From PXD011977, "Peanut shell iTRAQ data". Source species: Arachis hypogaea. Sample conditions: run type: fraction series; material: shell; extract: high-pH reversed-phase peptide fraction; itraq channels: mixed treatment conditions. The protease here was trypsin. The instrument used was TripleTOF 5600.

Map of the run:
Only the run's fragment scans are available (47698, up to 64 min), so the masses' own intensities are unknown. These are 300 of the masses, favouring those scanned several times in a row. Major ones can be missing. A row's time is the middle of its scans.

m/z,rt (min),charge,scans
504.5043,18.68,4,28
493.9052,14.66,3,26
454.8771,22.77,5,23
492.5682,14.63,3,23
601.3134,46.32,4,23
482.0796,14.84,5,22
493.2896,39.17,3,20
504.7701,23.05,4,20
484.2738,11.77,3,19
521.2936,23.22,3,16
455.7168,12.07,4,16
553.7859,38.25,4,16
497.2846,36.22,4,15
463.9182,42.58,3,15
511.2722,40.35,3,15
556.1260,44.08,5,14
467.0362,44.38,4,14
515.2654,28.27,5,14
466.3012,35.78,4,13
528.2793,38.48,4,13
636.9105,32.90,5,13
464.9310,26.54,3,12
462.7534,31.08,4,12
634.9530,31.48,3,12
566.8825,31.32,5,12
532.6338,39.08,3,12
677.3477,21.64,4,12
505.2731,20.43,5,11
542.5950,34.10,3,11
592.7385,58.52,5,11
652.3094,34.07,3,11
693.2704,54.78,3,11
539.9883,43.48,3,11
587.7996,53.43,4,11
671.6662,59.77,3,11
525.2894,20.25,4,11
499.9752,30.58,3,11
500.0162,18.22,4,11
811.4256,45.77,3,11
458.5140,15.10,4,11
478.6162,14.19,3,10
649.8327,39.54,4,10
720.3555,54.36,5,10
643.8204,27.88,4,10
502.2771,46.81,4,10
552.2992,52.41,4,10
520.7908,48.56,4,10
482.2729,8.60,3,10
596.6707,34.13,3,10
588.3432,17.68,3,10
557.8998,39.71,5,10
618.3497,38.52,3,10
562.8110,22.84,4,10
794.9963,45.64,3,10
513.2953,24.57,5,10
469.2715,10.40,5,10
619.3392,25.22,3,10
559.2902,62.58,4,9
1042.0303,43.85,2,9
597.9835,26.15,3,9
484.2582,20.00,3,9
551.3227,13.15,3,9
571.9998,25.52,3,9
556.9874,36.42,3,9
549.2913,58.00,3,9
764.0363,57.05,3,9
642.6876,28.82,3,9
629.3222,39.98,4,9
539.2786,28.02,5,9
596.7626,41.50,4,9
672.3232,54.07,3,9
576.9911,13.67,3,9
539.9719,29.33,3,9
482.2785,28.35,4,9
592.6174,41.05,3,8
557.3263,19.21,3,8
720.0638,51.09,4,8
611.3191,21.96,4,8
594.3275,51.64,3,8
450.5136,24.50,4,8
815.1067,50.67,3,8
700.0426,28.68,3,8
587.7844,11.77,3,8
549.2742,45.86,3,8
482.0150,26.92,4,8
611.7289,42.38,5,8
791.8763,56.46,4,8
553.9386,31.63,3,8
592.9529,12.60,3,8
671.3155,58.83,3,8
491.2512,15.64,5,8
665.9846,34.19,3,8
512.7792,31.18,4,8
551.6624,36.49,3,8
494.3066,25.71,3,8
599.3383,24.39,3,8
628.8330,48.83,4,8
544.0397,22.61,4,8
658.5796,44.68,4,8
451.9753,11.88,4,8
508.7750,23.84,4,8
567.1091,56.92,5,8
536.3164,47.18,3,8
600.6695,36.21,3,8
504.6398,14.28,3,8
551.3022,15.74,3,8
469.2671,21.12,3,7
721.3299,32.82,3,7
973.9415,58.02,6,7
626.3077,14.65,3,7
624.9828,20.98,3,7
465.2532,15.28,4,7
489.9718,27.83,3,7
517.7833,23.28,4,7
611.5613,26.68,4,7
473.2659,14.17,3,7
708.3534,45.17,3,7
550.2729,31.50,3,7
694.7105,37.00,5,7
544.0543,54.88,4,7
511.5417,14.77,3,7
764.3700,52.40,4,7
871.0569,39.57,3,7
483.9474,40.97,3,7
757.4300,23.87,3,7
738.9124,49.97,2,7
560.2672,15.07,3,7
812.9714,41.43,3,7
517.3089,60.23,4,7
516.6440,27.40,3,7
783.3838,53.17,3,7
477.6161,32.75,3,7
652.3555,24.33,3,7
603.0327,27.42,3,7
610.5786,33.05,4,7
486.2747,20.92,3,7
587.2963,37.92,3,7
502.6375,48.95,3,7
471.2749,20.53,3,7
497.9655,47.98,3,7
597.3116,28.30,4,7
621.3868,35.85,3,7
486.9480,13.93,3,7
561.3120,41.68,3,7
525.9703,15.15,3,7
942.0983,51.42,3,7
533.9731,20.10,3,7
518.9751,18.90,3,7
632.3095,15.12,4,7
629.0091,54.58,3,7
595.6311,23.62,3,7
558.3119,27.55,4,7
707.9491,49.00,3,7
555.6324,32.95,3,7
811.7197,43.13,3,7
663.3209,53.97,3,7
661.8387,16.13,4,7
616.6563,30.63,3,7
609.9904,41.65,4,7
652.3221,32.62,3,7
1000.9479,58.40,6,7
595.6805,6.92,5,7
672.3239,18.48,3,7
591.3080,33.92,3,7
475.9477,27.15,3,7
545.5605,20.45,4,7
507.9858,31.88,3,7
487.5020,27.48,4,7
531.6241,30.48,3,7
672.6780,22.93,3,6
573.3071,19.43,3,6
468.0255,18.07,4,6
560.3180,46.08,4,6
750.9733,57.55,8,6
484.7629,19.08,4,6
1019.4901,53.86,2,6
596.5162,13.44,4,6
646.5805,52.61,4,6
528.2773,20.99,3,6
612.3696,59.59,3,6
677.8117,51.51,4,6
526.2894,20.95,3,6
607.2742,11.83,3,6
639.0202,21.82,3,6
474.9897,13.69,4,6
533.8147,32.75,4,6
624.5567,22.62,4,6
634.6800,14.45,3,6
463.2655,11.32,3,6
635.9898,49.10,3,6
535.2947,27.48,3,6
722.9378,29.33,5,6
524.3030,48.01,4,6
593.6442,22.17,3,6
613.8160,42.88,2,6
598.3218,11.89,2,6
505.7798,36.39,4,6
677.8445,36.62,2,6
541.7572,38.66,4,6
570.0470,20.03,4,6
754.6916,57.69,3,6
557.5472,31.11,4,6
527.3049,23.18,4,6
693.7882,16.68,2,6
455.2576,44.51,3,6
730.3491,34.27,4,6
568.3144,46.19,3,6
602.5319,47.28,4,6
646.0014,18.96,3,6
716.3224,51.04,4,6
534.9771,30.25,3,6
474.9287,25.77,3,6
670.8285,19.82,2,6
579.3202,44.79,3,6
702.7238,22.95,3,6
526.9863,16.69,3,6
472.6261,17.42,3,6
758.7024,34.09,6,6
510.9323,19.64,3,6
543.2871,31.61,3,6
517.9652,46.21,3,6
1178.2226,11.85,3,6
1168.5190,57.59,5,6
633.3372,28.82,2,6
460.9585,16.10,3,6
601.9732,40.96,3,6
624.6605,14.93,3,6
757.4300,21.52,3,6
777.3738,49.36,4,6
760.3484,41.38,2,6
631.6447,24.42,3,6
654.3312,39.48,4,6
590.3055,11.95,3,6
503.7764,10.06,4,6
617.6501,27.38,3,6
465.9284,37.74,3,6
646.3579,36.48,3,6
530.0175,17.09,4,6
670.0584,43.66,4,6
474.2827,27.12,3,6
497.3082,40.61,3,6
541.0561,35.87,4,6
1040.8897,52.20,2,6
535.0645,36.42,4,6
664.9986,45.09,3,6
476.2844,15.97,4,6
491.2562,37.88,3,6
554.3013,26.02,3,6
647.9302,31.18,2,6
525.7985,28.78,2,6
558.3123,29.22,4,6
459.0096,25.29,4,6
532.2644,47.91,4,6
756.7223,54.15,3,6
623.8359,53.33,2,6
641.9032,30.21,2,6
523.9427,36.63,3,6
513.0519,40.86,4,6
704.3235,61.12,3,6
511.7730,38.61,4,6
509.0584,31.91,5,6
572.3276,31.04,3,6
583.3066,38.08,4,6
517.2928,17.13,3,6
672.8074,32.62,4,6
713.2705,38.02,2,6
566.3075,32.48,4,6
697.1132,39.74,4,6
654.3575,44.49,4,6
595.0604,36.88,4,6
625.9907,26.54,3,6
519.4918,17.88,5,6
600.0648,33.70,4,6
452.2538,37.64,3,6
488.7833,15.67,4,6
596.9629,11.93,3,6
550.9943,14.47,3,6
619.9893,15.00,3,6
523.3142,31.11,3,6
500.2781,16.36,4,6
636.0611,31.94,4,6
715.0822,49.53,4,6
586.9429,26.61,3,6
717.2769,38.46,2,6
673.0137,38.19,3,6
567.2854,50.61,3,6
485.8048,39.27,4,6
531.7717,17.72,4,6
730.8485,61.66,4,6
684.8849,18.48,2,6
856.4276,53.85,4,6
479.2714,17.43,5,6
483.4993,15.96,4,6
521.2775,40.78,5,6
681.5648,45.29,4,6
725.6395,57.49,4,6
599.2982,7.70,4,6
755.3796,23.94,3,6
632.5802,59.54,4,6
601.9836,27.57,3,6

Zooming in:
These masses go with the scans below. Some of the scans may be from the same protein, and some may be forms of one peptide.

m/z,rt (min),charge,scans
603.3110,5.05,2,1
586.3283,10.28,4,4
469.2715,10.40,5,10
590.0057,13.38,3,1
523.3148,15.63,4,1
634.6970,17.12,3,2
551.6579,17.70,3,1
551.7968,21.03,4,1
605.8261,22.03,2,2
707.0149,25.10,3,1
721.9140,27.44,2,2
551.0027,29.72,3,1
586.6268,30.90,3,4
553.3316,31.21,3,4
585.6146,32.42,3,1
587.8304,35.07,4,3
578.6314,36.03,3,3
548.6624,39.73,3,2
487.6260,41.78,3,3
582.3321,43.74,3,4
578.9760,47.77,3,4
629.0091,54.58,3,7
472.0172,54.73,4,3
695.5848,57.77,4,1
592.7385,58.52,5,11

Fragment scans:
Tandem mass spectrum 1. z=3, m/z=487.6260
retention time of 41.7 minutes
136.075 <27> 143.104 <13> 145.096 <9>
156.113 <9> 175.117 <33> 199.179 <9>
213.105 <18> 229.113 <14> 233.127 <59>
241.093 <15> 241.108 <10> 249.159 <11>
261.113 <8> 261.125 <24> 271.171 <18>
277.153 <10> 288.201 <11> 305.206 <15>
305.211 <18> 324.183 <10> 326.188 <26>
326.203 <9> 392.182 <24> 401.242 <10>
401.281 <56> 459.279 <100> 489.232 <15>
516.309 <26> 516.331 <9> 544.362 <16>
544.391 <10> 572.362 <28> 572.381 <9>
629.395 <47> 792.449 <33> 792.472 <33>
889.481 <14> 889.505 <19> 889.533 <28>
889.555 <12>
Assignments: y1+ (175.117), y2+ (288.201), y3+ (401.281), y4+ (516.309), y5+ (629.395), y6+ (792.472), y7+ (889.505), b2+ (459.279), b3+ (572.362), y2-NH3+ (271.171), a3+ (544.362), internal LD (229.113), internal PY-CO (233.127), internal YL-CO (249.159), internal PY (261.125), internal YL (277.153), internal YLD (392.182), internal PYLD (489.232), immonium Y (136.075), cleaved tag (305.211)
Putative peptide: [+304.2054]-PGLPYLDIIR
Est. probability: 0.99

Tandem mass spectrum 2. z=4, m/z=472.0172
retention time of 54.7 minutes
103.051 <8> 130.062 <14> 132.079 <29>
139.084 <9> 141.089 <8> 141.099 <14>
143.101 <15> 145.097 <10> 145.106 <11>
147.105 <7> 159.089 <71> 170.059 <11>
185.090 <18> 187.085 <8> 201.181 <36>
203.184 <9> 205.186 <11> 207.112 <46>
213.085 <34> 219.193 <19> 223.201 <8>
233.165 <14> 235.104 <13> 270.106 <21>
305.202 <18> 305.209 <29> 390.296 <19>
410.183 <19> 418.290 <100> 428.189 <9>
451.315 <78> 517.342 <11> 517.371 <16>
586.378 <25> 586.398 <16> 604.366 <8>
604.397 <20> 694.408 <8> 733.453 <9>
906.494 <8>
Assignments: y1+ (451.315), y3+ (694.408), y5+ (906.494), b1+ (418.290), b2+ (517.371), b3+ (604.397), b3-H2O+ (586.378), b4-H2O+ (733.453), a1+ (390.296), internal DP-CO (185.090), internal SF-CO (207.112), internal DP (213.085), internal SF (235.104), internal PDG (270.106), immonium W (159.089), cleaved tag (305.209)
Putative peptide: [+304.2054]-IVSFLDPDGWK[+304.2054]
Est. probability: 0.99

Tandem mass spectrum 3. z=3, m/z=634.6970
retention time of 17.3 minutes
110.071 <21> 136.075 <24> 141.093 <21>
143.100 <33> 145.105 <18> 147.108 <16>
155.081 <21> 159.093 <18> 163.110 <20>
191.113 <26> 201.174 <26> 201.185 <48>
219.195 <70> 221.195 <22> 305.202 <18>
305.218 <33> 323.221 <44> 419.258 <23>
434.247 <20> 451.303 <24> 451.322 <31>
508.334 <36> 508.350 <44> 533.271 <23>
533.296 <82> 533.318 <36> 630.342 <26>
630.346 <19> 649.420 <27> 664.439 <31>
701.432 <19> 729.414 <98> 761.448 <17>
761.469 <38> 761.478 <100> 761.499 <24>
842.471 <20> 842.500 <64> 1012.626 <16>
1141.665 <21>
Assignments: y1+ (451.322), y2+ (508.334), y4+ (664.439), y5+ (761.478), b1+ (419.258), b2+ (533.296), b3+ (630.346), b4+ (729.414), b5+ (842.500), b7+ (1012.626), b8+ (1141.665), a4+ (701.432)
Putative peptide: [+304.2054]-NNPVLIGEPGVGK[+304.2054]
Est. probability: 0.50
Alternatives: [+304.2054]-NNPVIIGEPGVGK[+304.2054] (prob. 0.50)
The sequence fits with Ile and with Leu.

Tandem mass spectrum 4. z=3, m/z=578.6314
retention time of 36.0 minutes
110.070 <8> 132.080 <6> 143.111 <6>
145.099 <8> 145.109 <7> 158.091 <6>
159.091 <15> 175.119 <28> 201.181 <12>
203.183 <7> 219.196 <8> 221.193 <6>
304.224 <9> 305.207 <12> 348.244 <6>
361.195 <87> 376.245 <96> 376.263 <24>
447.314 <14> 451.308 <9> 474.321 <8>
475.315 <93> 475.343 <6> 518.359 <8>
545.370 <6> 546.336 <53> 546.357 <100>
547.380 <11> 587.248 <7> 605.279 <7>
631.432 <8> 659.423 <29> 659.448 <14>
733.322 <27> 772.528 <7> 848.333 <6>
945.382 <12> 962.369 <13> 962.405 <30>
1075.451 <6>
Assignments: y1+ (175.119), y2+ (361.195), y5+ (733.322), y6+ (848.333), y7+ (962.405), y8+ (1075.451), b1+ (376.245), b2+ (475.315), b3+ (546.357), b4+ (659.448), b5+ (772.528), y1-NH3+ (158.091), y4-NH3+ (587.248), y7-NH3+ (945.382), a1+ (348.244), a2+ (447.314), a3+ (518.359), a4+ (631.432), immonium W (159.091), cleaved tag (305.207)
Putative peptide: [+304.2054]-AVALLNDEQDWR
Est. probability: 0.99

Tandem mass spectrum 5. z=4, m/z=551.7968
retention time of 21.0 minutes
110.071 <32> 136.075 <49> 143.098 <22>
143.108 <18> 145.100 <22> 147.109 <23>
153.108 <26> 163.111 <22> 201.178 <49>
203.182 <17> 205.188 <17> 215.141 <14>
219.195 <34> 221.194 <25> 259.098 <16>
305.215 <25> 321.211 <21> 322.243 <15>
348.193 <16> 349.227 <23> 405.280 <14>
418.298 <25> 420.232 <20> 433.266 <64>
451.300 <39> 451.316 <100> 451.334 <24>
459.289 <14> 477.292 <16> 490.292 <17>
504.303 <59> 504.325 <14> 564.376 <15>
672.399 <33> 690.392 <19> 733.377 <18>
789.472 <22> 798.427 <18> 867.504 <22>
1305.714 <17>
Assignments: y1+ (451.316), y5+ (867.504), b1+ (433.266), b2+ (504.303), b4+ (690.392), b5+ (789.472), b4-H2O+ (672.399), a1+ (405.280), cleaved tag (305.215)
Putative peptide: [+304.2054]-QAVSVFADSQSSEIK[+304.2054]
Est. probability: 0.90

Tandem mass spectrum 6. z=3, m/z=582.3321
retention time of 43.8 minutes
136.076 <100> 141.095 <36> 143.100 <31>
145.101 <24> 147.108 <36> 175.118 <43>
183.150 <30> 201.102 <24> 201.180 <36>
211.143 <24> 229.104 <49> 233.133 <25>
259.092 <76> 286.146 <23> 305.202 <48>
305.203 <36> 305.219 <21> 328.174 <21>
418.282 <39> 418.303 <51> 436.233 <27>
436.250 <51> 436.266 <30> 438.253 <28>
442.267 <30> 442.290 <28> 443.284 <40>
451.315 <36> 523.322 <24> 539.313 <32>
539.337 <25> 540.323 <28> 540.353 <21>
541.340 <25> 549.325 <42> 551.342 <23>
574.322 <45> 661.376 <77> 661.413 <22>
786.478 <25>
Assignments: y1+ (175.118), y5+ (574.322), y7+ (786.478), b1+ (418.303), b3+ (661.376), y2-NH3+ (286.146)
Putative peptide: [+304.2054]-IQDVQAVLISAQR
Est. probability: 0.90

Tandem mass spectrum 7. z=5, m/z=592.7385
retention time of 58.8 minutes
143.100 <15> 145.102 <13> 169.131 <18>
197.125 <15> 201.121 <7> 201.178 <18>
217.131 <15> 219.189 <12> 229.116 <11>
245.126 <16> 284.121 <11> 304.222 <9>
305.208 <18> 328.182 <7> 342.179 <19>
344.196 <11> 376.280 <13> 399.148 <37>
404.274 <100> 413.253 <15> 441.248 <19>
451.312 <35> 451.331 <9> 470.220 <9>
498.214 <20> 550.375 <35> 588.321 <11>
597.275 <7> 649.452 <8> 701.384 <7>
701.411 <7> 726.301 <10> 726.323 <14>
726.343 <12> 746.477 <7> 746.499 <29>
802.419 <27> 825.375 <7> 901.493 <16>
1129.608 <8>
Assignments: y1+ (451.312), y2+ (550.375), y3+ (649.452), y4+ (746.499), b1+ (404.274), b5+ (802.419), b6+ (901.493), b8+ (1129.608), a1+ (376.280), internal PGE (284.121), internal VVE (328.182), internal PPF (342.179), internal PFV (344.196), internal PGED (399.148), internal PPFV (441.248), internal PGEDV (498.214), internal PPFVF (588.321), internal PGEDVV (597.275), cleaved tag (305.208)
Putative peptide: [+304.2054]-VPGEDVVEVVVSPPFVFLPVVK[+304.2054]
Est. probability: 0.90

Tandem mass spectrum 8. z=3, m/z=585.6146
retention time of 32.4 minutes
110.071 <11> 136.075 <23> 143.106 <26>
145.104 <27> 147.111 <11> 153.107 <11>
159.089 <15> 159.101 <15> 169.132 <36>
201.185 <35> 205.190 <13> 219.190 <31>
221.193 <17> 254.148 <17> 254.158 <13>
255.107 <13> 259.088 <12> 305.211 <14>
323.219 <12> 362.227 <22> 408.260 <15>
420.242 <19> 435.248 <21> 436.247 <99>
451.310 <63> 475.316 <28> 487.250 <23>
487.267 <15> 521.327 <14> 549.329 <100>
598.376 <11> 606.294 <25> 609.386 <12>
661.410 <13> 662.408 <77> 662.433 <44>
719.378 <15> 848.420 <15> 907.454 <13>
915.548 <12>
Assignments: y4+ (487.267), y7+ (907.454), b1+ (420.242), b3+ (606.294), b4+ (719.378), b5+ (848.420), cleaved tag (305.211)
Putative peptide: [+304.2054]-DEGLEFSWPTNR
Est. probability: 0.90

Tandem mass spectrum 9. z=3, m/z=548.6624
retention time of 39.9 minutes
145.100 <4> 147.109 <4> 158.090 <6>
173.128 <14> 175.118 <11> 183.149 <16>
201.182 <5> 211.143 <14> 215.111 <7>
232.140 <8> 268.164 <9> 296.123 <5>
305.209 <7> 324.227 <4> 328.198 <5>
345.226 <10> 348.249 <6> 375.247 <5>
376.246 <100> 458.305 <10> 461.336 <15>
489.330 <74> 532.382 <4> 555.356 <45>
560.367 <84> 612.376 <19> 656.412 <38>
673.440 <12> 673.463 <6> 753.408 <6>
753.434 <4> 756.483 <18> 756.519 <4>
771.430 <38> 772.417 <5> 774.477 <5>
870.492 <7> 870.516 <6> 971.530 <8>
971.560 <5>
Assignments: y1+ (175.118), y2+ (232.140), y3+ (345.226), y4+ (458.305), y5+ (555.356), y6+ (656.412), y7+ (771.430), y8+ (870.516), y9+ (971.560), b1+ (376.246), b2+ (489.330), b3+ (560.367), b4+ (673.463), y1-NH3+ (158.090), y2-NH3+ (215.111), y3-NH3+ (328.198), y7-H2O+ (753.434), b5-H2O+ (756.483), a1+ (348.249), a2+ (461.336), a3+ (532.382), internal PL-CO (183.149), internal PL (211.143), internal PLL (324.227), cleaved tag (305.209)
Putative peptide: [+304.2054]-AIALTVDTPLLGR
Est. probability: 0.99

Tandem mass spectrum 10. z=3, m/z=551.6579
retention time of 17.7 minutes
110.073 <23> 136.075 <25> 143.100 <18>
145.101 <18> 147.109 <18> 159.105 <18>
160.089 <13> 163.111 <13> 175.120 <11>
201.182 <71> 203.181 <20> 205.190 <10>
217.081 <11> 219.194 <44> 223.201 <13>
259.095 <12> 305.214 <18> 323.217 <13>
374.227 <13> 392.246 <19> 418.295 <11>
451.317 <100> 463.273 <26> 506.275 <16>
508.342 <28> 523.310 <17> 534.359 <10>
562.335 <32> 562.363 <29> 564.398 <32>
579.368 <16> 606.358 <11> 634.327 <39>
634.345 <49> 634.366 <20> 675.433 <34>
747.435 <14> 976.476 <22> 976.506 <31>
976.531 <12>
Assignments: y1+ (451.317), y2+ (564.398), b1+ (392.246), b3+ (506.275), b4+ (634.345), b5+ (747.435), b8+ (976.506), a4+ (606.358), cleaved tag (305.214)
Putative peptide: [+304.2054]-SGGQLGGDLLK[+304.2054]
Est. probability: 0.99

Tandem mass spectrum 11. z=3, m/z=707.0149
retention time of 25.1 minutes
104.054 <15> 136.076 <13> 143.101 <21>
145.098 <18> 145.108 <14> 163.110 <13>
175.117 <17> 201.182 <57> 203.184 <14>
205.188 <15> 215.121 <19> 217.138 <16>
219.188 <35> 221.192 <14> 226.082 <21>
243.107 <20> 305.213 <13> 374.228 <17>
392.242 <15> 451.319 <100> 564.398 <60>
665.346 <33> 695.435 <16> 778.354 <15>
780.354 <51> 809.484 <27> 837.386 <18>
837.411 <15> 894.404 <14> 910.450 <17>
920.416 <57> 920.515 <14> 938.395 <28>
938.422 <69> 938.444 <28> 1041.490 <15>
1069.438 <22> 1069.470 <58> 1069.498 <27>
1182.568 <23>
Assignments: y1+ (451.319), y5+ (938.444), y7-H2O+ (1182.568), cleaved tag (305.213)
Putative peptide: [+304.2054]-NSVANEDFENDEK[+304.2054]
Est. probability: 0.60
Alternatives: [+304.2054]-QWRC[+57.0215]TAMSMPDK[+304.2054] (prob. 0.15)
The evidence is split between these peptides.

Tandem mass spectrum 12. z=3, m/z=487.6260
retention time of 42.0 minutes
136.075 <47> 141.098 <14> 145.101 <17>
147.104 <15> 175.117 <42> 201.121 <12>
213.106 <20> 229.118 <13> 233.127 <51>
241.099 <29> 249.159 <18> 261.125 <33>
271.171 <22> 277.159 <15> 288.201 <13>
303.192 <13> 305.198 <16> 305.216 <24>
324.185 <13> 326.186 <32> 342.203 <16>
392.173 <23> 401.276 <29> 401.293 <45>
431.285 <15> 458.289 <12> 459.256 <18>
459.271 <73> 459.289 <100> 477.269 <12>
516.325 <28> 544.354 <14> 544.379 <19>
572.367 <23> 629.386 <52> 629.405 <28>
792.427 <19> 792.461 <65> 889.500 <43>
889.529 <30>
The same precursor as scan 1 and at about the same time. Shared peaks include scan 1's b2+, b3+, y1+, y2+, y5+, y6+ and y7+.
Assignments: y1+ (175.117), y2+ (288.201), y3+ (401.293), y4+ (516.325), y5+ (629.405), y6+ (792.461), y7+ (889.500), b2+ (459.289), b3+ (572.367), y2-NH3+ (271.171), a2+ (431.285), a3+ (544.379), internal LD-CO (201.121), internal LD (229.118), internal PY-CO (233.127), internal YL-CO (249.159), internal PY (261.125), internal YL (277.159), internal LDI (342.203), immonium Y (136.075), cleaved tag (305.216)
Putative peptide: [+304.2054]-PGLPYLDIIR
Est. probability: 0.99

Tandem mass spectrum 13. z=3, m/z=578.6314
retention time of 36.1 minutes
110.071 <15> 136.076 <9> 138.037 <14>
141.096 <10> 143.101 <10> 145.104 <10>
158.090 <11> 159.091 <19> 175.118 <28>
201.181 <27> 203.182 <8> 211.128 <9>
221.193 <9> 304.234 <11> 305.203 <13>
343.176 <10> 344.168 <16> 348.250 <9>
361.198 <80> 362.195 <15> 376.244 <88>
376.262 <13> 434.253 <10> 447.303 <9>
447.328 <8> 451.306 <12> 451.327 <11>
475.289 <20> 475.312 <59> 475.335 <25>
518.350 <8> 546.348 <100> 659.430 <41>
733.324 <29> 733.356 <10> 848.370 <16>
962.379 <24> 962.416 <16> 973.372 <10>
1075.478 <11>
The same precursor as scan 4 and at about the same time. Recurring here: that scan's b1+, b2+, b3+, y1+, y2+ and y5+.
Assignments: y1+ (175.118), y2+ (361.198), y5+ (733.324), y6+ (848.370), y7+ (962.379), y8+ (1075.478), b1+ (376.244), b2+ (475.312), b3+ (546.348), b4+ (659.430), y1-NH3+ (158.090), y2-NH3+ (344.168), a1+ (348.250), a2+ (447.328), a3+ (518.350), immonium W (159.091)
Putative peptide: [+304.2054]-AVALLNDEQDWR
Est. probability: 0.99

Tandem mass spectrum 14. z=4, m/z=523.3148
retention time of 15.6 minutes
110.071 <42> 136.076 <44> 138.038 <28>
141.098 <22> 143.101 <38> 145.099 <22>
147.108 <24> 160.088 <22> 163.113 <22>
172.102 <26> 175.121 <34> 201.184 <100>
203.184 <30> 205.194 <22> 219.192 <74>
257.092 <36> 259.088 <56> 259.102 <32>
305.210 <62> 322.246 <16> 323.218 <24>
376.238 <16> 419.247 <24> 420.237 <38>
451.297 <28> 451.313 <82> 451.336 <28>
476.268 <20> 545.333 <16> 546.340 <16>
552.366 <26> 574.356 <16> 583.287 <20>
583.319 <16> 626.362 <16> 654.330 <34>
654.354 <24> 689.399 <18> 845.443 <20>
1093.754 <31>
Assignments: y1+ (451.313), y4+ (1093.754), b1+ (420.237), b2+ (583.287), b3+ (654.330), immonium Y (136.076), cleaved tag (305.210)
Putative peptide: [+304.2054]-DYAIETPLK[+304.2054]K[+304.2054]
Est. probability: 0.99

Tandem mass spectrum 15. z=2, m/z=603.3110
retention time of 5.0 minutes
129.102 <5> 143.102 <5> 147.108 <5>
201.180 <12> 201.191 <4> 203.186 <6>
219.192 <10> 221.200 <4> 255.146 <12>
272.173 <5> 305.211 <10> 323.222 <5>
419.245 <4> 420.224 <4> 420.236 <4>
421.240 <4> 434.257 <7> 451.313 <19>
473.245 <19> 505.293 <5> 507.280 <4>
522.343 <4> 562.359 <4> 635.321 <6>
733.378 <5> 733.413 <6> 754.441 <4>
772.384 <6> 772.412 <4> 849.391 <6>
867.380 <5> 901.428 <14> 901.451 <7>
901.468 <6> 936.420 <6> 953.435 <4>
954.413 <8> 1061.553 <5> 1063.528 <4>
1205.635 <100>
Assignments: y2+ (272.173), y4+ (473.245), y7+ (772.384), b1+ (434.257), b2+ (505.293), b4+ (733.413), y2-NH3+ (255.146), p+ (1205.635), cleaved tag (305.211)
Putative peptide: [+304.2054]-EALDSNPR
Est. probability: 0.99

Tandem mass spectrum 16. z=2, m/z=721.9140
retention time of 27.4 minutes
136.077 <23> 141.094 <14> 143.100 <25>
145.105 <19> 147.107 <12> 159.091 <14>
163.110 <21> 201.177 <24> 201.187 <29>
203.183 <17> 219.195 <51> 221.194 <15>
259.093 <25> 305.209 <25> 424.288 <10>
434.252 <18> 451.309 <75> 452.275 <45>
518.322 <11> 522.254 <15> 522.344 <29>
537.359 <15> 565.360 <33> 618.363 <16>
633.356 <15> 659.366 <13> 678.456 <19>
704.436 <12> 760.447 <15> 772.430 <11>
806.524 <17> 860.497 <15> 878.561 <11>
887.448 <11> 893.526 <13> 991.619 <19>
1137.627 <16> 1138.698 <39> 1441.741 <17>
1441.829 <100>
Assignments: y1+ (451.309), b1+ (434.252), b3+ (618.363), b5+ (860.497), y6-NH3+ (991.619), cleaved tag (305.209)
Putative peptide: [+304.2054]-ELAELMK[+304.2054] selected as M+1
Est. probability: 0.90

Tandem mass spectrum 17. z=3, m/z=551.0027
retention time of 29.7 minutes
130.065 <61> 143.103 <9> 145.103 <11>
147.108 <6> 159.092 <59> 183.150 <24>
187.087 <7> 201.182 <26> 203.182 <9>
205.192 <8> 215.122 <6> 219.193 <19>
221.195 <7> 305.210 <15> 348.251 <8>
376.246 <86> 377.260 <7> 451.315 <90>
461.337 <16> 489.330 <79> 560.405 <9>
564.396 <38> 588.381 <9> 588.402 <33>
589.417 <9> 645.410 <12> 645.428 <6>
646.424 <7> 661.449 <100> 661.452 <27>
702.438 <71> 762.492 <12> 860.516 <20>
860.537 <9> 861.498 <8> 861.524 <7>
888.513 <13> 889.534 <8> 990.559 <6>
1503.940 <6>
Assignments: y1+ (451.315), y3+ (661.452), b1+ (376.246), b2+ (489.330), b3+ (645.428), b5+ (861.498), a1+ (348.251), a2+ (461.337), cleaved tag (305.210), b3+ isotope (646.424)
Putative peptide: [+304.2054]-AIRTDQIPK[+304.2054] selected as M+1
Est. probability: 0.80
Alternatives: [+304.2054]-AIRTDQPIK[+304.2054] selected as M+1 (prob. 0.05); [+304.2054]-ALNSLGNLIK[+304.2054] (prob. 0.05)

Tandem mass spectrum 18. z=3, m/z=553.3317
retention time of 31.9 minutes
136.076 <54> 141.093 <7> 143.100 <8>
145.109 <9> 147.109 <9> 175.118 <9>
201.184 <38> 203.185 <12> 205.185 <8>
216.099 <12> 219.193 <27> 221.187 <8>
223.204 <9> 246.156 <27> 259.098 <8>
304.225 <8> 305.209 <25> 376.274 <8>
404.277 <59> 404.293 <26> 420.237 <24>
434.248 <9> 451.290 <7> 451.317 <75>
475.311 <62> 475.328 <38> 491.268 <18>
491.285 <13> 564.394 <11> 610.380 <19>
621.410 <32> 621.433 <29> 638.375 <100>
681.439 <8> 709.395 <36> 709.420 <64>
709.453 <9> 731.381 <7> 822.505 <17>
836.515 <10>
Assignments: y1+ (451.317), y2+ (564.394), y3+ (621.433), y5+ (836.515), b1+ (404.277), b2+ (475.311), b3+ (638.375), b4+ (709.420), b5+ (822.505), a1+ (376.274), a3+ (610.380), internal SQ (216.099), immonium Y (136.076), cleaved tag (305.209)
Putative peptide: [+304.2054]-VAYALSQGLK[+304.2054]
Est. probability: 0.99

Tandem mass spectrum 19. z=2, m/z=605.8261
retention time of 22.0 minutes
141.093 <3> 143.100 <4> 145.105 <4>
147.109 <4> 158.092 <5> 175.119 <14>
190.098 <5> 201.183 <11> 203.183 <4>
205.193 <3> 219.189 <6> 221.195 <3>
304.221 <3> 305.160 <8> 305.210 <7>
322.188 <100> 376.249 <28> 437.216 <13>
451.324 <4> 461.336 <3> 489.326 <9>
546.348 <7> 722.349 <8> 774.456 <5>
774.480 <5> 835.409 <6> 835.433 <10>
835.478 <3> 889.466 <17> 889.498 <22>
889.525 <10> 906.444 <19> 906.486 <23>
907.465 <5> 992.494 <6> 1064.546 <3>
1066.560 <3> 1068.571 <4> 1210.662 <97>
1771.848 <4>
Assignments: y1+ (175.119), y2+ (322.188), y3+ (437.216), y6+ (722.349), y7+ (835.433), b1+ (376.249), b2+ (489.326), b3+ (546.348), b5+ (774.456), b6+ (889.498), y1-NH3+ (158.092), y2-NH3+ (305.160), a2+ (461.336), p+ (1210.662), cleaved tag (305.210)
Putative peptide: [+304.2054]-ALGIDDFR
Est. probability: 0.99

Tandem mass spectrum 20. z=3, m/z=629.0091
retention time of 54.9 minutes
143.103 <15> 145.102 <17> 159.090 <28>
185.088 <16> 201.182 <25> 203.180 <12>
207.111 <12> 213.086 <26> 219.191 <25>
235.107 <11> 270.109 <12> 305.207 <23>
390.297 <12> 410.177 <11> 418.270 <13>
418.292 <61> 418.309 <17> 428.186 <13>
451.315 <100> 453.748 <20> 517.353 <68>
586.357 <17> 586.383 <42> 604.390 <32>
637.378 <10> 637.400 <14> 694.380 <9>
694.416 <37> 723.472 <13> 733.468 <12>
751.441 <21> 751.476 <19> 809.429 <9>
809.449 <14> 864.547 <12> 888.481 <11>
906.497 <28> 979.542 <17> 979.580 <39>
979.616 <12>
The same neutral mass as scan 2, in a different charge state and at about the same time. Shared peaks include scan 2's b1+, b3+, y1+, y3+ and y5+.
Assignments: y1+ (451.315), y2+ (637.400), y3+ (694.416), y4+ (809.449), y5+ (906.497), y5++ (453.748), b1+ (418.292), b2+ (517.353), b3+ (604.390), b4+ (751.476), b5+ (864.547), b6+ (979.580), y5-H2O+ (888.481), b3-H2O+ (586.383), b4-H2O+ (733.468), a1+ (390.297), a4+ (723.472), internal DP-CO (185.088), internal SF-CO (207.111), internal DP (213.086), internal SF (235.107), internal PDG (270.109), immonium W (159.090), cleaved tag (305.207)
Putative peptide: [+304.2054]-IVSFLDPDGWK[+304.2054]
Est. probability: 0.99

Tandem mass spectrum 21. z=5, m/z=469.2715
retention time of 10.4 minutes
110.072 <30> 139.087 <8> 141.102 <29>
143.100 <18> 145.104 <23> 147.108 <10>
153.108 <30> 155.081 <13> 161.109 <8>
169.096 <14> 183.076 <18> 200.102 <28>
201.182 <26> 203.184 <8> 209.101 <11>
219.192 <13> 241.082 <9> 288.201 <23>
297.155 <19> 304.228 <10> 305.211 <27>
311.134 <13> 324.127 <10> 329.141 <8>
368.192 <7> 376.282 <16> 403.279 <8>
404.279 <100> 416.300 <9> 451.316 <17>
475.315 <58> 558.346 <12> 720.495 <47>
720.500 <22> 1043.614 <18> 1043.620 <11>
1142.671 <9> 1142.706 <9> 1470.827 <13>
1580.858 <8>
Assignments: y1+ (451.316), y3+ (720.500), y6+ (1043.620), y10+ (1470.827), b1+ (404.279), b2+ (475.315), a1+ (376.282), internal PAQ (297.155), internal AQE-H2O (311.134), internal HAD (324.127), internal AQE (329.141), internal PAQA (368.192), immonium H (110.072), cleaved tag (305.211)
Putative peptide: [+304.2054]-VATPAQAQEVHADLRK[+304.2054]
Est. probability: 0.90

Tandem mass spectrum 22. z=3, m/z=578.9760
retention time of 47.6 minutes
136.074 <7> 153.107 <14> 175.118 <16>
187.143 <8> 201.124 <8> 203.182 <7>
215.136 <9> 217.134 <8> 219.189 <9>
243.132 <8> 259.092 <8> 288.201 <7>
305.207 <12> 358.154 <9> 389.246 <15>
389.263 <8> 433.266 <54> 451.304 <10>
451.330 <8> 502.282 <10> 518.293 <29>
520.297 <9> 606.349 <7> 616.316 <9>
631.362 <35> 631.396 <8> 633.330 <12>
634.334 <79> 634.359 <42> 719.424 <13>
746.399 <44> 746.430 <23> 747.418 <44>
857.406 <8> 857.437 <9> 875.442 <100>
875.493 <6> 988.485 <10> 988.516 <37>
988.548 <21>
Assignments: y1+ (175.118), y2+ (288.201), y3+ (389.246), y4+ (518.293), y5+ (631.362), y6+ (746.399), y7+ (875.442), y8+ (988.516), b1+ (433.266), b2+ (520.297), b3+ (634.334), b4+ (747.418), y7-H2O+ (857.437), b2-H2O+ (502.282), b3-H2O+ (616.316), a3+ (606.349), a4+ (719.424), internal TL-CO (187.143), internal TL (215.136), internal LE (243.132), internal LED (358.154), cleaved tag (305.207)
Putative peptide: [+304.2054]-QSNILEDLETLR
Est. probability: 0.99

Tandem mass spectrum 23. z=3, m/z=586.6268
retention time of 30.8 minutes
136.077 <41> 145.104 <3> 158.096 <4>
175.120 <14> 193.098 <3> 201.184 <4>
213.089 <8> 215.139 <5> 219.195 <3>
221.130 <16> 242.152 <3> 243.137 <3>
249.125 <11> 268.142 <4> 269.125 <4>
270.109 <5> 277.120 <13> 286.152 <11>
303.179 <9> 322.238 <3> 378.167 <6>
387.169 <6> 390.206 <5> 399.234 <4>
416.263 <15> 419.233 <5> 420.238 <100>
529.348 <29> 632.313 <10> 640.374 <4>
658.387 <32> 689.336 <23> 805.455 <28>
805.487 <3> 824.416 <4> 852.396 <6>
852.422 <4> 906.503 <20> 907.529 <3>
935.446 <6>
Assignments: y1+ (175.120), y2+ (303.179), y3+ (416.263), y4+ (529.348), y5+ (658.387), y6+ (805.455), y7+ (906.503), b1+ (420.238), b3+ (632.313), b4+ (689.336), b5+ (852.396), y1-NH3+ (158.096), y2-NH3+ (286.152), y3-NH3+ (399.234), y5-H2O+ (640.374), b6-H2O+ (935.446), a5+ (824.416), internal PD (213.089), internal EL-CO (215.139), internal TF-CO (221.130), internal IQ (242.152), internal EL (243.137), internal TF (249.125), internal PDG (270.109), internal FE (277.120), internal TFE (378.167), internal FEL (390.206), immonium Y (136.077)
Putative peptide: [+304.2054]-DPDGYTFELIQR
Est. probability: 0.99

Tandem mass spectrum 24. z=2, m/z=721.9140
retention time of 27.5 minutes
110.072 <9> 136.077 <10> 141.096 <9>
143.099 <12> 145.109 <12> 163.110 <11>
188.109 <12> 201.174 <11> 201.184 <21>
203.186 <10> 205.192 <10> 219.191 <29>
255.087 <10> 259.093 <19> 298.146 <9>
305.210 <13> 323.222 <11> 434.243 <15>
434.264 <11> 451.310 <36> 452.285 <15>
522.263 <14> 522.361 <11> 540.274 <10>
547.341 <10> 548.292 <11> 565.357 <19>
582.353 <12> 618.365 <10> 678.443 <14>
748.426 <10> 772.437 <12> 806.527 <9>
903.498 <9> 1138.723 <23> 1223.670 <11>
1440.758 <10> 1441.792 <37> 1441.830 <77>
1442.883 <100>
Assignments: y1+ (451.310), y2+ (582.353), b1+ (434.264), b2+ (547.341), b3+ (618.365), y3-NH3+ (678.443), p+ (1441.830), cleaved tag (305.210)
Putative peptide: [+304.2054]-ELAELMK[+304.2054] selected as M+1
Est. probability: 0.85

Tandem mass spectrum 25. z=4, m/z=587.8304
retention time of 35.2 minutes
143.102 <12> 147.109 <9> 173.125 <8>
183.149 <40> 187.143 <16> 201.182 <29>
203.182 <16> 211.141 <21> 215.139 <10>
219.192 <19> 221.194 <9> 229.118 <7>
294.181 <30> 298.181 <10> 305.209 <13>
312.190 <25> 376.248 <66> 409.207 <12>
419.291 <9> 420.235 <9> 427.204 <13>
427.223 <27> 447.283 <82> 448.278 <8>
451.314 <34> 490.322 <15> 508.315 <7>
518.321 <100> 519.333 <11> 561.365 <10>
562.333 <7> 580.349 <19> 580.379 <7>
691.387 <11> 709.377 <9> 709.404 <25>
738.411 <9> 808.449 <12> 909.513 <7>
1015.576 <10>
Assignments: y1+ (451.314), y2+ (580.349), y3+ (709.404), y4+ (808.449), y5+ (909.513), y7++ (562.333), b1+ (376.248), b2+ (447.283), b3+ (518.321), b8+ (1015.576), y3-H2O+ (691.387), a2+ (419.291), a3+ (490.322), internal PL-CO (183.149), internal LT-CO (187.143), internal PL (211.141), internal LT (215.139), internal VE (229.118), internal PLT-H2O (294.181), internal PLT (312.190), cleaved tag (305.209), b3+ isotope (519.333)
Putative peptide: [+304.2054]-AAAAPLTDPITLTVEEK[+304.2054]
Est. probability: 0.99

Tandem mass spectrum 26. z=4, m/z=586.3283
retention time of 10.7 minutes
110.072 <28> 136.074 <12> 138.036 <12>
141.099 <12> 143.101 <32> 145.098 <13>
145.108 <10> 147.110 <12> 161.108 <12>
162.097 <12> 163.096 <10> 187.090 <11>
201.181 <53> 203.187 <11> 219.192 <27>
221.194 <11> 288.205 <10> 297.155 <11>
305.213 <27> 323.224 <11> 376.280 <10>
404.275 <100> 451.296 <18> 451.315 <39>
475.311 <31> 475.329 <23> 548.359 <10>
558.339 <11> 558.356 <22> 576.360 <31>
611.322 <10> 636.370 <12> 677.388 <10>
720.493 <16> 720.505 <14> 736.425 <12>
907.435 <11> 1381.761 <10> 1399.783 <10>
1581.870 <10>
The same neutral mass as scan 21, in a different charge state and at about the same time. Shared peaks include scan 21's b1+, b2+, y1+ and y3+.
Assignments: y1+ (451.315), y3+ (720.505), y8++ (636.370), y9+ (1399.783), b1+ (404.275), b2+ (475.311), b3+ (576.360), y9-H2O+ (1381.761), y11-NH3+ (1581.870), b3-H2O+ (558.356), a1+ (376.280), a3+ (548.359), internal PAQ (297.155), immonium H (110.072), cleaved tag (305.213)
Putative peptide: [+304.2054]-VATPAQAQEVHADLRK[+304.2054]
Est. probability: 0.90

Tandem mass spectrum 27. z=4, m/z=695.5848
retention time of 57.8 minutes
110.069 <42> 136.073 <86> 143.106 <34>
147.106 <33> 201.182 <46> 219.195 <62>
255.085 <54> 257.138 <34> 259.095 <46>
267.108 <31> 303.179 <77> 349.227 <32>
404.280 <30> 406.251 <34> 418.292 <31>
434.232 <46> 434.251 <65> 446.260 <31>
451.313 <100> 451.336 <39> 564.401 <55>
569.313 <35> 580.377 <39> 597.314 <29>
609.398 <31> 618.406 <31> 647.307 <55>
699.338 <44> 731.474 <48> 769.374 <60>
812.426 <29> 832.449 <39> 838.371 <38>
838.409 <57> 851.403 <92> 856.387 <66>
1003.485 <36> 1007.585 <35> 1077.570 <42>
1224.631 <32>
Assignments: y2+ (303.179), y5+ (647.307), y7+ (851.403), y9+ (1077.570), y10+ (1224.631), b1+ (434.251), b2+ (597.314), b4+ (769.374), b5+ (856.387), b6+ (1003.485), b5-H2O+ (838.371), a1+ (406.251), a2+ (569.313), internal EH (267.108), immonium H (110.069), immonium Y (136.073)
Putative peptide: [+304.2054]-EYGDSFVSVEHFLLGFTQDQR selected as M+1
Est. probability: 0.99

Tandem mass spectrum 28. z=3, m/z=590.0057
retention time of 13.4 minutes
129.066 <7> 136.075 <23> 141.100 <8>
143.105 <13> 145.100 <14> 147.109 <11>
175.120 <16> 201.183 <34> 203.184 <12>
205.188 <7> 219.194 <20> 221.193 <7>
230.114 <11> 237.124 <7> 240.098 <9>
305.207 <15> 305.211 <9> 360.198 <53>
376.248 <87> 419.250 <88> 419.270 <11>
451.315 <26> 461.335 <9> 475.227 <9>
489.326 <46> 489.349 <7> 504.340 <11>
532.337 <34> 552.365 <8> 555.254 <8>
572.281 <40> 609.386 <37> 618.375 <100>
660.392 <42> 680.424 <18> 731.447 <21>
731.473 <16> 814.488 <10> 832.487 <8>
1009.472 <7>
Assignments: y1+ (451.315), y2+ (552.365), y3+ (609.386), y4+ (680.424), b1+ (376.248), b2+ (489.326), b3+ (618.375), b4+ (731.473), b5-H2O+ (814.488), a2+ (461.335), internal AG (129.066), internal TQ (230.114), cleaved tag (305.211)
Putative peptide: [+304.2054]-AIELTQQAGTK[+304.2054]
Est. probability: 0.99
Probable co-eluting peptide: [+304.2054]-NLQVTATYPDGQR (3+), giving y1+ (175.120), y3+ (360.198), y4+ (475.227), b2+ (532.337), y5+ (572.281), b3+ (660.392)

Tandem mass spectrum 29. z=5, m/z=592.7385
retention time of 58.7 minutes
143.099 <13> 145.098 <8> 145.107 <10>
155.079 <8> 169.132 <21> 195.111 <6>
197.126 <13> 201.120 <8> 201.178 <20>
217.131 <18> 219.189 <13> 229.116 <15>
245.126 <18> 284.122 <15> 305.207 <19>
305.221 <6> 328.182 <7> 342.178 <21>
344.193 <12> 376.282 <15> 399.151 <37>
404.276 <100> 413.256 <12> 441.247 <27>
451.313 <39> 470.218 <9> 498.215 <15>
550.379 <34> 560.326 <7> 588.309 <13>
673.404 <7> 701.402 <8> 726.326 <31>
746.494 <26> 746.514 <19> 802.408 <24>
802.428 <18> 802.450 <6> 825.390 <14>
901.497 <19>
Same precursor as scan 7 and at about the same time. Recurring here: that scan's b1+, b5+, b6+, y1+, y2+ and y4+.
Assignments: y1+ (451.313), y2+ (550.379), y4+ (746.514), b1+ (404.276), b5+ (802.428), b6+ (901.497), a1+ (376.282), internal PGE (284.122), internal VVE (328.182), internal PPF (342.178), internal PFV (344.193), internal PGED (399.151), internal PPFV (441.247), internal PGEDV (498.215), internal PPFVF (588.309), internal PPFVFL (701.402), cleaved tag (305.207)
Putative peptide: [+304.2054]-VPGEDVVEVVVSPPFVFLPVVK[+304.2054]
Est. probability: 0.90

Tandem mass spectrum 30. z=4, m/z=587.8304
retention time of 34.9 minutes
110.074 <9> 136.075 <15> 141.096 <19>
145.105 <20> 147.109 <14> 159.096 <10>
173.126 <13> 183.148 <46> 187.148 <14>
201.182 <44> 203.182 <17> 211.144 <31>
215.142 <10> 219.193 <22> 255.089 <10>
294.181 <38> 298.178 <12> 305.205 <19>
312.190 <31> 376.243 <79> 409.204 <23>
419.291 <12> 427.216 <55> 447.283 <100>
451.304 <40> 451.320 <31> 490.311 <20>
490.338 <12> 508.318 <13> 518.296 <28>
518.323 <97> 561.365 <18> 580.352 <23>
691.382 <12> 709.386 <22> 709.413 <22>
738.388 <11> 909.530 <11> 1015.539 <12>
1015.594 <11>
Same precursor as scan 25 and at about the same time. Shared peaks include that scan's b1+, b2+, b3+, b8+, y1+, y2+, y3+ and y5+.
Assignments: y1+ (451.320), y2+ (580.352), y3+ (709.413), y5+ (909.530), b1+ (376.243), b2+ (447.283), b3+ (518.323), b8+ (1015.594), y3-H2O+ (691.382), a2+ (419.291), a3+ (490.338), internal PLT-H2O (294.181), internal PLT (312.190), internal PLTD (427.216)
Putative peptide: [+304.2054]-AAAAPLTDPITLTVEEK[+304.2054]
Est. probability: 0.99

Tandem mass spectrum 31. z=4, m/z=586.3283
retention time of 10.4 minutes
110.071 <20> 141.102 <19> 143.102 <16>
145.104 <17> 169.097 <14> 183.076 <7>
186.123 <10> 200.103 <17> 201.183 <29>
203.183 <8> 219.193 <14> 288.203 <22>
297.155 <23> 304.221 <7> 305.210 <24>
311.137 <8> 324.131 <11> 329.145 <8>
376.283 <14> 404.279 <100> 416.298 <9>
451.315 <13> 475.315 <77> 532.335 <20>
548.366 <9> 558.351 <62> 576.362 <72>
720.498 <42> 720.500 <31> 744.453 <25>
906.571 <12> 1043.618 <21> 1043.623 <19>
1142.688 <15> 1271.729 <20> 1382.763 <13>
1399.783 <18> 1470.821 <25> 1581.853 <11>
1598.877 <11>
The same precursor as scan 26 and at about the same time. Recurring here: scan 26's b1+, b2+, b3+, y1+, y3+ and y9+.
Assignments: y1+ (451.315), y3+ (720.500), y5+ (906.571), y6+ (1043.623), y7+ (1142.688), y8+ (1271.729), y9+ (1399.783), y10+ (1470.821), y11+ (1598.877), b1+ (404.279), b2+ (475.315), b3+ (576.362), b5+ (744.453), y9-NH3+ (1382.763), y11-NH3+ (1581.853), b3-H2O+ (558.351), a1+ (376.283), a3+ (548.366), internal PA-CO (141.102), internal PA (169.097), internal AQ (200.103), internal PAQ (297.155), internal AQE-H2O (311.137), internal HAD (324.131), internal AQE (329.145), immonium H (110.071), cleaved tag (305.210)
Putative peptide: [+304.2054]-VATPAQAQEVHADLRK[+304.2054]
Est. probability: 0.99

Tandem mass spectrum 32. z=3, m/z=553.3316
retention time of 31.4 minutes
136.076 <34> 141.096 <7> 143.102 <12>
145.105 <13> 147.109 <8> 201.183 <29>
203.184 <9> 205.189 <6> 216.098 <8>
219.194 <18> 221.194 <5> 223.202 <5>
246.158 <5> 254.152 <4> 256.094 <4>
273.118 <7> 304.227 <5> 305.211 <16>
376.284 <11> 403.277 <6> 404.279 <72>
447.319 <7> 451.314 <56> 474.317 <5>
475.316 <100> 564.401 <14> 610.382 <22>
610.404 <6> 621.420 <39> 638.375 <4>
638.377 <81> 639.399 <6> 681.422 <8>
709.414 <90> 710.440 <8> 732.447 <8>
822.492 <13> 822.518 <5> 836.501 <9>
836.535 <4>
The same precursor as scan 18. The peaks in common include that scan's b1+, b2+, b3+, b4+, b5+, y1+, y2+ and y3+.
Assignments: y1+ (451.314), y2+ (564.401), y3+ (621.420), b1+ (404.279), b2+ (475.316), b3+ (638.377), b4+ (709.414), b5+ (822.492), y4-NH3+ (732.447), a1+ (376.284), a2+ (447.319), a3+ (610.382), a4+ (681.422), internal SQ (216.098), internal SQG (273.118), immonium Y (136.076), cleaved tag (305.211)
Putative peptide: [+304.2054]-VAYALSQGLK[+304.2054]
Est. probability: 0.99

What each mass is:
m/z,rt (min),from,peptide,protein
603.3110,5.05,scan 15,[+304.2054]-EALDSNPR,Delta-aminolevulinic acid dehydratase (A0A445CA05)
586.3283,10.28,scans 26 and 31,[+304.2054]-VATPAQAQEVHADLRK[+304.2054],Triosephosphate isomerase (A0A445BVJ1)
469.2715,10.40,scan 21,[+304.2054]-VATPAQAQEVHADLRK[+304.2054],Triosephosphate isomerase (A0A445BVJ1)
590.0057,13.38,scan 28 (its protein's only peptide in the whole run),[+304.2054]-AIELTQQAGTK[+304.2054],Small ribosomal subunit protein uS3c (A0A445EQU5) (rests on one peptide)
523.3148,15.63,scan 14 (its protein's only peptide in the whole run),[+304.2054]-DYAIETPLK[+304.2054]K[+304.2054],alpha-amylase (A0A445D9D9) (rests on one peptide)
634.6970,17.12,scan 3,[+304.2054]-NNPVLIGEPGVGK[+304.2054] (I or L uncertain),Clp R domain-containing protein (A0A444ZPW4)
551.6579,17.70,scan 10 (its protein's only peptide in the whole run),[+304.2054]-SGGQLGGDLLK[+304.2054],Diacylglycerol kinase (A0A445BX33) (rests on one peptide)
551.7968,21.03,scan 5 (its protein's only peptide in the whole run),[+304.2054]-QAVSVFADSQSSEIK[+304.2054],Beta-adaptin-like protein (A0A445B4A4) (rests on one peptide)
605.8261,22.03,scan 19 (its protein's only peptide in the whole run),[+304.2054]-ALGIDDFR,dihydropyrimidinase (A0A445C471) (rests on one peptide)
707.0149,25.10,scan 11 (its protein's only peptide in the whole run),[+304.2054]-NSVANEDFENDEK[+304.2054] (uncertain),"PB1-like domain-containing protein (A0A445CF91), if the peptide is right (rests on one peptide)"
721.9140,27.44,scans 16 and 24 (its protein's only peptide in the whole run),[+304.2054]-ELAELMK[+304.2054] selected as M+1,GDP-L-fucose synthase (A0A444ZK95) (rests on one peptide)
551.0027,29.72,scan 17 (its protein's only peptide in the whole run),[+304.2054]-AIRTDQIPK[+304.2054] selected as M+1 (uncertain),"CCHC-type domain-containing protein (A0A444YK18), if the peptide is right (rests on one peptide)"
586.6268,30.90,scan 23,[+304.2054]-DPDGYTFELIQR,Lactoylglutathione lyase (A0A445DJL0)
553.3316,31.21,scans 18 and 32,[+304.2054]-VAYALSQGLK[+304.2054],Triosephosphate isomerase (A0A445BVJ1)
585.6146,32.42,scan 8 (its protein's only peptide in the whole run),[+304.2054]-DEGLEFSWPTNR,Mevalonate kinase (A0A445CW20) (rests on one peptide)
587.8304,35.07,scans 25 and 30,[+304.2054]-AAAAPLTDPITLTVEEK[+304.2054],Coatomer subunit delta (A0A445BEC7)
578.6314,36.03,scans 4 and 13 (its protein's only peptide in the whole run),[+304.2054]-AVALLNDEQDWR,La-related protein 6A (A0A445BCG4) (rests on one peptide)
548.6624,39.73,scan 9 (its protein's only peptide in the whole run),[+304.2054]-AIALTVDTPLLGR,(S)-2-hydroxy-acid oxidase (A0A444ZSC4) (rests on one peptide)
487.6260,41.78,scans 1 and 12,[+304.2054]-PGLPYLDIIR,Delta-aminolevulinic acid dehydratase (A0A445CA05)
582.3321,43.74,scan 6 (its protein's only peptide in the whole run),[+304.2054]-IQDVQAVLISAQR,Protein TPLATE (A0A444YSY4) (rests on one peptide)
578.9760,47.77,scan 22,[+304.2054]-QSNILEDLETLR,Coatomer subunit delta (A0A445BEC7)
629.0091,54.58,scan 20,[+304.2054]-IVSFLDPDGWK[+304.2054],Lactoylglutathione lyase (A0A445DJL0)
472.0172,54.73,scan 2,[+304.2054]-IVSFLDPDGWK[+304.2054],Lactoylglutathione lyase (A0A445DJL0)
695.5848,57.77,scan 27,[+304.2054]-EYGDSFVSVEHFLLGFTQDQR selected as M+1,Clp R domain-containing protein (A0A444ZPW4)
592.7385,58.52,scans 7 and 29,[+304.2054]-VPGEDVVEVVVSPPFVFLPVVK[+304.2054],Triosephosphate isomerase (A0A445BVJ1)

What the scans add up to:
- Scans 1, 12 and 15: 2 peptides of Delta-aminolevulinic acid dehydratase (Ahy_A07g033747, A0A445CA05). These scans cover residues 320-327 and 363-372 of its 441 residues.
- Scans 2, 20 and 23: 2 peptides of Lactoylglutathione lyase (Ahy_A04g021207, A0A445DJL0). These scans cover residues 134-145 and 263-273 of its 287 residues.
- Scans 3 and 27: 2 peptides of Clp R domain-containing protein (Ahy_B04g073190, A0A444ZPW4). These scans cover residues 183-203 and 283-295 of its 980 residues.
- Scans 7, 18, 21, 26, 29, 31 and 32: 3 peptides of Triosephosphate isomerase (Ahy_A08g039181, A0A445BVJ1). These scans cover residues 32-53, 114-123 and 176-191 of its 253 residues.
- Scans 22, 25 and 30: 2 peptides of Coatomer subunit delta (Ahy_A09g041969, A0A445BEC7). These scans cover residues 73-84 and 279-295 of its 529 residues.